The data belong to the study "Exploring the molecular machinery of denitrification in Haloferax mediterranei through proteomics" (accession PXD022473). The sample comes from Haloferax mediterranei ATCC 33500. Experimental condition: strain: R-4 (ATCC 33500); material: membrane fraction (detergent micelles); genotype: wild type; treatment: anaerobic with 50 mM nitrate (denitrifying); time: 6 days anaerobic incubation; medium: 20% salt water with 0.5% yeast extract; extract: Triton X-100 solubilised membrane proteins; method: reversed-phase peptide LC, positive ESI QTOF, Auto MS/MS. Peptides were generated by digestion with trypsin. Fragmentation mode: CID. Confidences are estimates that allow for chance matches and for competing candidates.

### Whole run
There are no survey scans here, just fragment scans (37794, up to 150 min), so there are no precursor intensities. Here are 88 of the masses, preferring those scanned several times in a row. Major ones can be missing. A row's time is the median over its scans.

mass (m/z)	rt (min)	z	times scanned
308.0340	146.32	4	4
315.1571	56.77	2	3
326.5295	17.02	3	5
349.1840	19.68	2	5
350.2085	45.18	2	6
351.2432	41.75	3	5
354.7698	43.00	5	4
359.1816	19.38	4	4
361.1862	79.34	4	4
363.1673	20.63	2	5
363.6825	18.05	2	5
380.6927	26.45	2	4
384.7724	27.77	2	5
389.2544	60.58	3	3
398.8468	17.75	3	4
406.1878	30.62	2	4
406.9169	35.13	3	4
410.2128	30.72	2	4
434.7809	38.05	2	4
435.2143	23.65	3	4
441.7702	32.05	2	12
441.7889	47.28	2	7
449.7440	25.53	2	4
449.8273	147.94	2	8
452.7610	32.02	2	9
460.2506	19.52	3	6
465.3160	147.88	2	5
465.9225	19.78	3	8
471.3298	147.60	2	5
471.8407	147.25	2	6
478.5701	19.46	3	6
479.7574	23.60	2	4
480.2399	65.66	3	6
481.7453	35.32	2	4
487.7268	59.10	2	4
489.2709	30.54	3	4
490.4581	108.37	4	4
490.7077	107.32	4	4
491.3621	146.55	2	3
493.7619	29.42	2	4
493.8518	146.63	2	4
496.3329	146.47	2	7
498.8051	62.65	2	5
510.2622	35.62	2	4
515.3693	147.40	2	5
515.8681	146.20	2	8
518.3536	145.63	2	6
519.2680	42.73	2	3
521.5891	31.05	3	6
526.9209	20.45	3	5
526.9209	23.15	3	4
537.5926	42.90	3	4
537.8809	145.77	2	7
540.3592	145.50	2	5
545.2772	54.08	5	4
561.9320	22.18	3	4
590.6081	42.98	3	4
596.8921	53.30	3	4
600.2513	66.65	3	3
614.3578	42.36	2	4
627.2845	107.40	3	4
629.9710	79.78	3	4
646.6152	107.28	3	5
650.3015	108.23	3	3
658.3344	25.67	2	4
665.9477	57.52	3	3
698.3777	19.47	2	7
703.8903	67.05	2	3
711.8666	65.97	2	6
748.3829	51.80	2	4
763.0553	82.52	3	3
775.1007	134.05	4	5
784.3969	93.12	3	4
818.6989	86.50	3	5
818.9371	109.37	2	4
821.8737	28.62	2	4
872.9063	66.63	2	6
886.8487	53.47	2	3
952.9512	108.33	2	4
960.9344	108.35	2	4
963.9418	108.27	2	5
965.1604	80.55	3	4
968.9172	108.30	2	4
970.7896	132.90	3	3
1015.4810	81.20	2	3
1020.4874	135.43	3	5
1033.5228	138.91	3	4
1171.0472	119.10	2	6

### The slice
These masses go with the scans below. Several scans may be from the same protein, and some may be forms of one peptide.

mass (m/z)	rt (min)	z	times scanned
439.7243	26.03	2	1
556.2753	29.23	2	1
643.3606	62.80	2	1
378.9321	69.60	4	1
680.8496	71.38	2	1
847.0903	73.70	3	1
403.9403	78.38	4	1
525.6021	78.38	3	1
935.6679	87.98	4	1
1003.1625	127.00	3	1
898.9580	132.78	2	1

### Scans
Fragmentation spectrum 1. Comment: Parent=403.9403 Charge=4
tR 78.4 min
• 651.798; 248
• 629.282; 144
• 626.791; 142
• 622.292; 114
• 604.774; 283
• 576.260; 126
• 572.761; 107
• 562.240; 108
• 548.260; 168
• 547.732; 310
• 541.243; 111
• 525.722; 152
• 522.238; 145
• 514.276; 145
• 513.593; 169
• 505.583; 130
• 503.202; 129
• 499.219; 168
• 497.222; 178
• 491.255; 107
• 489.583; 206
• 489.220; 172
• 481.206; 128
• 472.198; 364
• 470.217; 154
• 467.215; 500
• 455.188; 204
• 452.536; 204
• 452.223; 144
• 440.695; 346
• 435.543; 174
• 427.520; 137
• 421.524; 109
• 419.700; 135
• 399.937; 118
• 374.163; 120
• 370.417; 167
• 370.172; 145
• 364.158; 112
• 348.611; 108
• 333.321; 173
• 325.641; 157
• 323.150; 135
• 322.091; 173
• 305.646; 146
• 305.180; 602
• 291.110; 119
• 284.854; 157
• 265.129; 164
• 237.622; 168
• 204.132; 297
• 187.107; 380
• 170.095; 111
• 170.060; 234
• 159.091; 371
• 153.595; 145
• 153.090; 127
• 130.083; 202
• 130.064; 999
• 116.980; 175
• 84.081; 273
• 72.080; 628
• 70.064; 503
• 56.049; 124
Annotated peaks: 204.13 y(2) +GK | 305.18 y(3) +T | 491.26 y(4) +W | 472.20 y(7) 2+ +VWE(ca) | 470.22 b(5) | 130.08 y(1)-NH3 | 237.62 y(4)-NH3 2+ | 187.11 a(2) | 70.06 imm. P | 72.08 imm. V | 84.08 imm. K-NH3 | 159.09 imm. W
Peptide matches:
- VDPGTTVVWEWTGK with a calcium ion in place of two protons (+37.947 Da); the site is not settled (30%)
Source protein: Halocyanin (hcp5, I3R6L9), if the peptide is right

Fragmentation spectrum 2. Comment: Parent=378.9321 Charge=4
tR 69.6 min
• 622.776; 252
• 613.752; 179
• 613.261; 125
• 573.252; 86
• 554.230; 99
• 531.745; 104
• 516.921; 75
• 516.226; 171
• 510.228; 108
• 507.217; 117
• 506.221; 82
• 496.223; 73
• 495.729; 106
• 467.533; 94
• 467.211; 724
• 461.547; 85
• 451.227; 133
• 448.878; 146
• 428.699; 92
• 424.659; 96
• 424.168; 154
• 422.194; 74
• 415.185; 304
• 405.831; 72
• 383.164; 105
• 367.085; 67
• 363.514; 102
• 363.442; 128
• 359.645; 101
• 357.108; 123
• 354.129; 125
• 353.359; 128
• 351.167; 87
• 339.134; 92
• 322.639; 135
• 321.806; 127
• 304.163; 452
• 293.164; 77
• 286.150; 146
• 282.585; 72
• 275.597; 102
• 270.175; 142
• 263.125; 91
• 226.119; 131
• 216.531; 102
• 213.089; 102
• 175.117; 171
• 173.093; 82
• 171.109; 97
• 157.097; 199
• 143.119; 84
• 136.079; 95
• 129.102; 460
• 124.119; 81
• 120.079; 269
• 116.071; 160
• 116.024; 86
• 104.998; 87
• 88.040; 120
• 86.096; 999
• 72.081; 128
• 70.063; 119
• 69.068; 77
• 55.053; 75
Annotated peaks: 175.12 y(1) +R | 304.16 y(2) +E | 451.23 y(3) +F | 226.12 y(3) 2+ | 424.17 y(7) 2+ | 516.23 y(9) 2+ +AI | 286.15 y(2)-H2O | 507.22 y(9)-H2O 2+ | 613.26 y(11)-H2O 2+ | 613.75 y(11)-NH3 2+ | 143.12 a(2) | 70.06 imm. P | 72.08 imm. V | 86.10 imm. L/I | 88.04 imm. D | 120.08 imm. F
Peptide matches:
- IGVPDAIEGTAFER with a calcium ion in place of two protons (+37.947 Da); the site is not settled (40%)
Source protein: Mechanosensitive ion channel (mscS, I3R5E9), if the peptide is right

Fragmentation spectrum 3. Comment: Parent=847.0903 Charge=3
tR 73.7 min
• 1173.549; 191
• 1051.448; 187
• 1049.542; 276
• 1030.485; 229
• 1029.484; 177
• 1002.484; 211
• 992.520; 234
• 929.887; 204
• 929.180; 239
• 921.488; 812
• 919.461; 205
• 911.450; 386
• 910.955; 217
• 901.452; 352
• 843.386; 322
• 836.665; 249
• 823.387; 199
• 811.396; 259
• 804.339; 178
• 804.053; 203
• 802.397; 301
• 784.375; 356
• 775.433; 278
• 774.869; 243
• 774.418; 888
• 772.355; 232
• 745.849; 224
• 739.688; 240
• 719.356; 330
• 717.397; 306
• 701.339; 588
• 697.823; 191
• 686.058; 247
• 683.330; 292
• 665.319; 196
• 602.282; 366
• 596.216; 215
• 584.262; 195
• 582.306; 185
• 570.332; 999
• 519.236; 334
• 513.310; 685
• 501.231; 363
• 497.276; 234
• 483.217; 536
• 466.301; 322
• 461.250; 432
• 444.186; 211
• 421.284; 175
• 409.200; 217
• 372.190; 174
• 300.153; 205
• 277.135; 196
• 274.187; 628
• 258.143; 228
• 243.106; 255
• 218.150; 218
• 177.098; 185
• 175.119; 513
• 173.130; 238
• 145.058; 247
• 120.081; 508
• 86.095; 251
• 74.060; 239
Annotated peaks: 175.12 y(1) +R | 274.19 y(2) +V | 513.31 y(5) +PAA | 570.33 y(6) +G | 717.40 y(7) +F | 774.42 y(8) +G | 921.49 y(9) +F | 461.25 y(9) 2+ | 992.52 y(10) +A | 1049.54 y(11) +G | 582.31 y(12) 2+ +N | 910.96 y(19) 2+ | 519.24 b(6) | 719.36 b(8) +TV | 919.46 b(10) +TV | 1002.48 y(21)-NH3 2+ | 501.23 b(6)-H2O | 602.28 b(7)-H2O | 701.34 b(8)-H2O | 802.40 b(9)-H2O | 901.45 b(10)-H2O | 1173.55 b(13)-H2O | 74.06 a(1) | 145.06 int(GS) | 243.11 int(NGA) | 258.14 int(TVG) | 120.08 imm. F | 911.45 y(19) 2+ iso1
Peptide matches:
- TGSSSVTVTVGSQANNGAFGFGPAAVR (99%)
Source protein: Halocyanin (hcp5, I3R6L9)

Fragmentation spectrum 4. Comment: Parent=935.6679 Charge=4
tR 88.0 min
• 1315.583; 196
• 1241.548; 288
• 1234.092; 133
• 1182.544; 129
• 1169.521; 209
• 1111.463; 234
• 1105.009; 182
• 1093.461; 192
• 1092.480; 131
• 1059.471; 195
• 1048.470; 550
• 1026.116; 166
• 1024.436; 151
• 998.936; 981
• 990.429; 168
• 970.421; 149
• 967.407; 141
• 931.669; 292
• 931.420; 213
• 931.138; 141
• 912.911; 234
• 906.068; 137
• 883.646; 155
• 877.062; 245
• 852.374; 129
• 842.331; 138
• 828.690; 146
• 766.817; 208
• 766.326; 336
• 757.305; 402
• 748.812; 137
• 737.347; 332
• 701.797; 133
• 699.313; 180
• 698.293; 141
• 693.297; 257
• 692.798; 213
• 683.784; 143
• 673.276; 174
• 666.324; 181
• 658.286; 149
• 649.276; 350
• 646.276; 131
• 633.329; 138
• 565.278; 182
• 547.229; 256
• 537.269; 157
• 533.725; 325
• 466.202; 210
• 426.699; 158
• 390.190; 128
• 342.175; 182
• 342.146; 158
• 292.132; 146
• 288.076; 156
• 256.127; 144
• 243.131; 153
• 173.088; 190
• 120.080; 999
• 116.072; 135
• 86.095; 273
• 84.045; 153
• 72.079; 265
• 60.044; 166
Annotated peaks: 1182.54 y(10) | 912.91 y(16) 2+ | 970.42 y(17) 2+ +D | 998.94 y(18) 2+ +G | 1048.47 y(19) 2+ +V | 699.31 y(19) 3+ | 1105.01 y(20) 2+ +L | 1169.52 y(21) 2+ +E | 1241.55 y(23) 2+ +GS | 877.06 y(24) 3+ +F | 906.07 y(25) 3+ +S | 466.20 b(5) | 565.28 b(6) +V | 666.32 b(7) +T | 737.35 b(8) +A | 852.37 b(9) +D | 426.70 b(9) 2+ | 967.41 b(10) +D | 1024.44 b(11) +G | 1111.46 b(12) +S | 658.29 b(14) 2+ +FG | 701.80 b(15) 2+ +S | 766.33 b(16) 2+ +E | 390.19 y(7)-H2O 2+ | 990.43 y(18)-NH3 2+ | 1093.46 b(12)-H2O | 547.23 b(12)-H2O 2+ | 649.28 b(14)-H2O 2+ | 692.80 b(15)-H2O 2+ | 757.31 b(16)-H2O 2+ | 931.42 precursor-NH3 4+ | 243.13 int(EL) | 60.04 imm. S | 72.08 imm. V | 84.05 imm. E-H2O | 86.10 imm. L/I | 120.08 imm. F | 693.30 b(15)-H2O 2+ iso1 | 931.67 precursor-NH3 4+ iso1
Peptide matches:
- GGVHDVTADDGSFGSELVGDAGHTFEHTFDSEGVYK (90%)
Source protein: Halocyanin (hcp5, I3R6L9)

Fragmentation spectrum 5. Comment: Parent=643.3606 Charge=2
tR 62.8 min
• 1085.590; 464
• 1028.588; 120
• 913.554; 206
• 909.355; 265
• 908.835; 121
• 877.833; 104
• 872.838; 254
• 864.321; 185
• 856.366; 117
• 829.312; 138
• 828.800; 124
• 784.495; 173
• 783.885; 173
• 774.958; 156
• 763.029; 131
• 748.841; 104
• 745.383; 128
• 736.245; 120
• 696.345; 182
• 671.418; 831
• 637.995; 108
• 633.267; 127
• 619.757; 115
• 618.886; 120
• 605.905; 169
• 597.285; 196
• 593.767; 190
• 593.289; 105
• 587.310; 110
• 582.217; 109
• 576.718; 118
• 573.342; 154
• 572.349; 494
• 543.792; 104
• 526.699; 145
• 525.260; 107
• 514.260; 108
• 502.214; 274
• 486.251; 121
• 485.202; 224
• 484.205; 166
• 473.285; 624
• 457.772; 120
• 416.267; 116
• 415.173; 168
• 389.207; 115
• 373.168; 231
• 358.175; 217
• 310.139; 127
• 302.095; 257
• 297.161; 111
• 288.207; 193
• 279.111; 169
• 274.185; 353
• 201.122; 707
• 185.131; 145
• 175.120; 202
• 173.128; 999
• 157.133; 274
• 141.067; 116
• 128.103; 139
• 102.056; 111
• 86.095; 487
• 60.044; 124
Annotated peaks: 175.12 y(1) +R | 288.21 y(2) +I | 416.27 y(3) +Q | 473.29 y(4) +G | 572.35 y(5) +V | 671.42 y(6) +V | 784.50 y(7) +I | 913.55 y(8) +E | 1028.59 y(9) +D | 1085.59 y(10) +G | 201.12 b(2) +SI | 373.17 b(4) +GD | 502.21 b(5) +E | 484.21 b(5)-H2O | 597.29 b(6)-H2O | 696.35 b(7)-H2O | 60.04 a(1) | 173.13 a(2) | 86.10 imm. L/I | 102.06 imm. E
Peptide matches:
- SIGDEIVVGQIR (99%)
Source protein: Mechanosensitive ion channel (mscS, I3R5E9)

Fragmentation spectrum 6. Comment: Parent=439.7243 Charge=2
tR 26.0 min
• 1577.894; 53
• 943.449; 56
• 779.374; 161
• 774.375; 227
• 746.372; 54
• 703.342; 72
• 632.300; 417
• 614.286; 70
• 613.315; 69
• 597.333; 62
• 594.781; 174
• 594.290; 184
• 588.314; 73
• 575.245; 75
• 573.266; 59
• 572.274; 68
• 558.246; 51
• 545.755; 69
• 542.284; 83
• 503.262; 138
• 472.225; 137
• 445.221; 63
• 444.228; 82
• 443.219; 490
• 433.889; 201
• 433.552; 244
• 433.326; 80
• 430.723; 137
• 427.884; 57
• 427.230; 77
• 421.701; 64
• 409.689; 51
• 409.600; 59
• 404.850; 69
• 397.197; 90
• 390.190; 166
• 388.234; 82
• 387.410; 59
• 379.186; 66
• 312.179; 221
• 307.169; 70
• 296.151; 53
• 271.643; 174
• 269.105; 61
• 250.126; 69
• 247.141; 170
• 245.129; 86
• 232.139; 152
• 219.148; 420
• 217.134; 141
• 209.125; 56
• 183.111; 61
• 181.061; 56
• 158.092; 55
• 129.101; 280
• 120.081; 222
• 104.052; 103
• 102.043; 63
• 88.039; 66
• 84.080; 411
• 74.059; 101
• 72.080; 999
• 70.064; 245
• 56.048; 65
Annotated peaks: 232.14 y(2) +GR | 388.23 y(4) +GV | 503.26 y(5) +D | 632.30 y(6) +E | 779.37 y(7) +F | 390.19 y(7) 2+ | 247.14 b(2) +VF | 158.09 y(1)-NH3 | 614.29 y(6)-H2O | 219.15 a(2) | 430.72 precursor-H2O 2+ | 72.08 imm. V | 88.04 imm. D | 120.08 imm. F
Peptide matches:
- VFEDGVGR (99%)
Source protein: Mechanosensitive ion channel (mscS, I3R5E9)
Looks chimeric with: KPFTGGDAVMHR (3+), giving 312.18 y(2) | 443.22 y(3) | 588.31 b(6) | 703.34 b(7) | 943.45 y(9)

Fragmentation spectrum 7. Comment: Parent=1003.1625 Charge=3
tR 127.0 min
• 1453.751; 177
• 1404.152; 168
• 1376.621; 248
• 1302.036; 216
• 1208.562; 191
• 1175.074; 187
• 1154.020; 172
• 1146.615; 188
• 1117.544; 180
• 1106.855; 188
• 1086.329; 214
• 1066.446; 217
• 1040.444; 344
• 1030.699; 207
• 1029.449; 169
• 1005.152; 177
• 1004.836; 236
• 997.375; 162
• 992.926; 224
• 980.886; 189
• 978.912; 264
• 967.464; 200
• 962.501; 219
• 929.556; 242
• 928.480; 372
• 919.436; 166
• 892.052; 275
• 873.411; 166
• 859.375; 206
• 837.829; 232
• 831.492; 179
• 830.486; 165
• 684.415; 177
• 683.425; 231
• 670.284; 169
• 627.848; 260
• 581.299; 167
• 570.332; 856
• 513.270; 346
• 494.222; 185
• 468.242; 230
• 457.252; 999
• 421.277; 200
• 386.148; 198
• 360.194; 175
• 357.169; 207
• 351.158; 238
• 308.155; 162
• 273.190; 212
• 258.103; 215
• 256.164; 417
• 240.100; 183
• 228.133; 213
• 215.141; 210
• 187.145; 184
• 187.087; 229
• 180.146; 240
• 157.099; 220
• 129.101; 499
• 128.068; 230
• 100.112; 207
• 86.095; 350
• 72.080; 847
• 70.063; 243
Annotated peaks: 360.19 y(3) +NAR | 457.25 y(4) +P | 570.33 y(5) +I | 683.43 y(6) +I | 830.49 y(7) +F | 929.56 y(8) +V | 928.48 y(16) 2+ | 157.10 b(2) +GV | 256.16 b(3) +V | 513.27 b(5) +QE | 1154.02 b(20)-H2O 2+ | 129.10 a(2) | 70.06 imm. P | 72.08 imm. V | 86.10 imm. L/I
Peptide matches:
- GVVQEFDMFVTHVESEDEVFIIPNAR (90%)
Source protein: Mechanosensitive ion channel (mscS, I3R5E9)

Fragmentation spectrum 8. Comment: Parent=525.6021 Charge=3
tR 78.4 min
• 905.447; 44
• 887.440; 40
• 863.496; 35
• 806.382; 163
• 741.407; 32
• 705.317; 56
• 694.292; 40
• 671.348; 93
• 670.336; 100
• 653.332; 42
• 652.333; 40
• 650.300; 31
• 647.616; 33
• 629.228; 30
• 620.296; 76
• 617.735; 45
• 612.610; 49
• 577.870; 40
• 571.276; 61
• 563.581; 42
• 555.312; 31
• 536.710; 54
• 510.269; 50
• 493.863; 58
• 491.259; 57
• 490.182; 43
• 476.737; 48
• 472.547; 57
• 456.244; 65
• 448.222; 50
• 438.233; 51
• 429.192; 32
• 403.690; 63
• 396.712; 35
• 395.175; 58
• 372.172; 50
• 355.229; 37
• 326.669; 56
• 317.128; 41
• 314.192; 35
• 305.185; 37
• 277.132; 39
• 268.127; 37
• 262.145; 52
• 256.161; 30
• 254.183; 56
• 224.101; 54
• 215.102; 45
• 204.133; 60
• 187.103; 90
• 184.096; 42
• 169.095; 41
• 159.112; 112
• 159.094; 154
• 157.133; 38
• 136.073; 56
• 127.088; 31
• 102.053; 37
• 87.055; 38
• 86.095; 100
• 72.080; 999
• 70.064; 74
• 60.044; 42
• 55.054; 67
Annotated peaks: 204.13 y(2) +GK | 305.19 y(3) +T | 491.26 y(4) +W | 620.30 y(5) +E | 806.38 y(6) +W | 403.69 y(6) 2+ | 905.45 y(7) +V | 215.10 b(2) +VD | 571.28 b(6) | 670.34 b(7) +V | 395.18 y(6)-NH3 2+ | 887.44 y(7)-H2O | 652.33 b(7)-H2O | 456.24 int(PGTTV) | 555.31 int(PGTTVV) | 70.06 imm. P | 72.08 imm. V | 159.09 imm. W
Peptide matches:
- VDPGTTVVWEWTGK (99%)
Source protein: Halocyanin (hcp5, I3R6L9)

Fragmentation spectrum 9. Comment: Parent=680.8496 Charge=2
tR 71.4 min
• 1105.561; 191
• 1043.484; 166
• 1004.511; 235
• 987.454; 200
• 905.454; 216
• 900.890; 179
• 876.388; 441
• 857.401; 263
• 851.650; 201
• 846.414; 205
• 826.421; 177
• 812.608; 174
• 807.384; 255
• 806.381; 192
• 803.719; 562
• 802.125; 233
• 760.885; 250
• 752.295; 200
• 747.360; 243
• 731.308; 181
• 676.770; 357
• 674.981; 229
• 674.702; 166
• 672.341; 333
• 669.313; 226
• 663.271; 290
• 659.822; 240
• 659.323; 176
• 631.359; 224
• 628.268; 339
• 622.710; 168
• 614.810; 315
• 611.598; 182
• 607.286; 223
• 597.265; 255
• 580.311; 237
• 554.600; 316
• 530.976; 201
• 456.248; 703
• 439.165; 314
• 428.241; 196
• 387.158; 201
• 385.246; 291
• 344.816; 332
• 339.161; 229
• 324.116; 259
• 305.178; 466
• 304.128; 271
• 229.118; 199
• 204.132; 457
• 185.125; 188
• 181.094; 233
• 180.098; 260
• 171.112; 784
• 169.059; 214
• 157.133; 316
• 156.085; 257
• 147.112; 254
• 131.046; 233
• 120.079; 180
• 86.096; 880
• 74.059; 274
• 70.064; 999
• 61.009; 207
Relative to scan 8, the neutral mass is about 214.10 Da lighter. Recurring here: that scan's y(2), y(3), y(6) and y(7). Moved by the same mass: that scan's b(7) to 456.25 (b(5) here).
Annotated peaks: 147.11 y(1) +K | 204.13 y(2) +G | 305.18 y(3) +T | 806.38 y(6) +WEW | 905.45 y(7) +V | 1004.51 y(8) +V | 1105.56 y(9) +T | 456.25 b(5) | 339.16 b(4)-H2O | 672.34 precursor-NH3 2+ | 70.06 imm. P | 74.06 imm. T
Peptide matches:
- PGTTVVWEWTGK (99%)
Source protein: Halocyanin (hcp5, I3R6L9)

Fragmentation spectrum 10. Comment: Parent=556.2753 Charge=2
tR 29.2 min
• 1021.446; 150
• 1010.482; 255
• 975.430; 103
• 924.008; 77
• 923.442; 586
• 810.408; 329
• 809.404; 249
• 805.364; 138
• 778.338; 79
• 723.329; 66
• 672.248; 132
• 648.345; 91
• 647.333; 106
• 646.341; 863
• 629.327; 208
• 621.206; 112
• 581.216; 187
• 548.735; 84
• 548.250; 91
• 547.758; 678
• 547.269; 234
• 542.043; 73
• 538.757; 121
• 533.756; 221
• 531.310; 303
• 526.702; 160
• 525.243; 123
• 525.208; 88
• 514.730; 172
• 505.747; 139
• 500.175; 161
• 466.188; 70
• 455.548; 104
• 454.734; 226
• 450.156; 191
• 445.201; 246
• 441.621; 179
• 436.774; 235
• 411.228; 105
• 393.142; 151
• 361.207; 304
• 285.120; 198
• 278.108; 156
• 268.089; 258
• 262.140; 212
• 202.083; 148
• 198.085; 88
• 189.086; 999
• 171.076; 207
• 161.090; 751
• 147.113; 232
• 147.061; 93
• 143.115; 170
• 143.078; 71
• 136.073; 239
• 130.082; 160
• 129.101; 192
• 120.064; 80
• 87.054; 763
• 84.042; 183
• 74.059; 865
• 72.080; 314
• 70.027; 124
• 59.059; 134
Annotated peaks: 147.11 y(1) +K | 262.14 y(2) +D | 361.21 y(3) +V | 531.31 y(5) +GI | 646.34 y(6) +D | 809.40 y(7) +Y | 923.44 y(8) +N | 1010.48 y(9) +S | 505.75 y(9) 2+ | 189.09 b(2) +TS | 466.19 b(4) +NY | 581.22 b(5) +D | 129.10 y(1)-H2O | 171.08 b(2)-H2O | 285.12 b(3)-H2O | 621.21 b(6)-NH3 | 74.06 a(1) | 161.09 a(2) | 547.27 precursor-H2O 2+ | 547.76 precursor-NH3 2+ | 202.08 int(SN) | 393.14 int(NYD) | 72.08 imm. V | 87.05 imm. N | 136.07 imm. Y
Peptide matches:
- TSNYDGIVDK (90%)
Source protein: Halocyanin (hcp5, I3R6L9)

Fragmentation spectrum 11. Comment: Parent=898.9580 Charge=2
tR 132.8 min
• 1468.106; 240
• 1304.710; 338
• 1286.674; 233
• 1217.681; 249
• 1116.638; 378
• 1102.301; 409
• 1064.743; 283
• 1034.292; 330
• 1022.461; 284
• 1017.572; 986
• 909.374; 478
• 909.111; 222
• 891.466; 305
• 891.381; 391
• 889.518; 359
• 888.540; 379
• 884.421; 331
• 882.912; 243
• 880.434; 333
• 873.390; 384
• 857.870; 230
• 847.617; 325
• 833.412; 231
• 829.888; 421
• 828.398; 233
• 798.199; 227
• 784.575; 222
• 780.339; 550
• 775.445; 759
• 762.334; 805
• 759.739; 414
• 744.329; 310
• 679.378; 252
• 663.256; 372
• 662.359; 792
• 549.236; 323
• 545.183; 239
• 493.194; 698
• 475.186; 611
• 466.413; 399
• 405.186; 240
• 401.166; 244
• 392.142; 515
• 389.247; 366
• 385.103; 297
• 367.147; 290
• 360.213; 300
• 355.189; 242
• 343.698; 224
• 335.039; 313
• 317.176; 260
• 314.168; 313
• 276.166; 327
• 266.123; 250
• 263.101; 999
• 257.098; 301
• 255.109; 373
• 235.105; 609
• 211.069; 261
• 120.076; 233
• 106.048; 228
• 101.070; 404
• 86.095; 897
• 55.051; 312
Annotated peaks: 276.17 y(2) +TR | 389.25 y(3) +L | 662.36 y(5) +SW | 775.45 y(6) +I | 888.54 y(7) +I | 1017.57 y(8) +E | 1116.64 y(9) +V | 1217.68 y(10) +T | 1304.71 y(11) +S | 263.10 b(2) +DF | 392.14 b(3) +E | 493.19 b(4) +T | 780.34 b(7) +STV | 909.37 b(8) +E | 1022.46 b(9) +I | 475.19 b(4)-H2O | 663.26 b(6)-H2O | 762.33 b(7)-H2O | 891.38 b(8)-H2O | 235.11 a(2) | 86.10 imm. L/I
Peptide matches:
- DFETSTVEIISWLTR (99%)
Source protein: Mechanosensitive ion channel (mscS, I3R5E9)

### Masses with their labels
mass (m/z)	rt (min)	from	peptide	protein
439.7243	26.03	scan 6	VFEDGVGR	mscS
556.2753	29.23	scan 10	TSNYDGIVDK	hcp5
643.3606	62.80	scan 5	SIGDEIVVGQIR	mscS
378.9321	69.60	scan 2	IGVPDAIEGTAFER with a calcium ion in place of two protons (+37.947 Da); the site is not settled (only a guess)	mscS, if the peptide is right
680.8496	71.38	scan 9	PGTTVVWEWTGK	hcp5
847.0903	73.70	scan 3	TGSSSVTVTVGSQANNGAFGFGPAAVR	hcp5
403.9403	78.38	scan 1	VDPGTTVVWEWTGK, carrying a calcium ion in place of two protons (+37.947 Da) at an undetermined site (only a guess)	hcp5, if the peptide is right
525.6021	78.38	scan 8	VDPGTTVVWEWTGK	hcp5
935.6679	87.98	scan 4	GGVHDVTADDGSFGSELVGDAGHTFEHTFDSEGVYK	hcp5
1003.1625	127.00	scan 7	GVVQEFDMFVTHVESEDEVFIIPNAR	mscS
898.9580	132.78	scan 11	DFETSTVEIISWLTR	mscS

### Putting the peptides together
- Scans 3, 4, 8, 9 and 10: 5 peptides of Halocyanin (hcp5, I3R6L9). These scans cover residues 53-139 of its 366 residues. Scan 1 may belong here too.
- Scans 5, 6, 7 and 11: 4 peptides of Mechanosensitive ion channel (mscS, I3R5E9). These scans cover residues 86-100 and 236-281 of its 283 residues. Scan 2 may belong here too.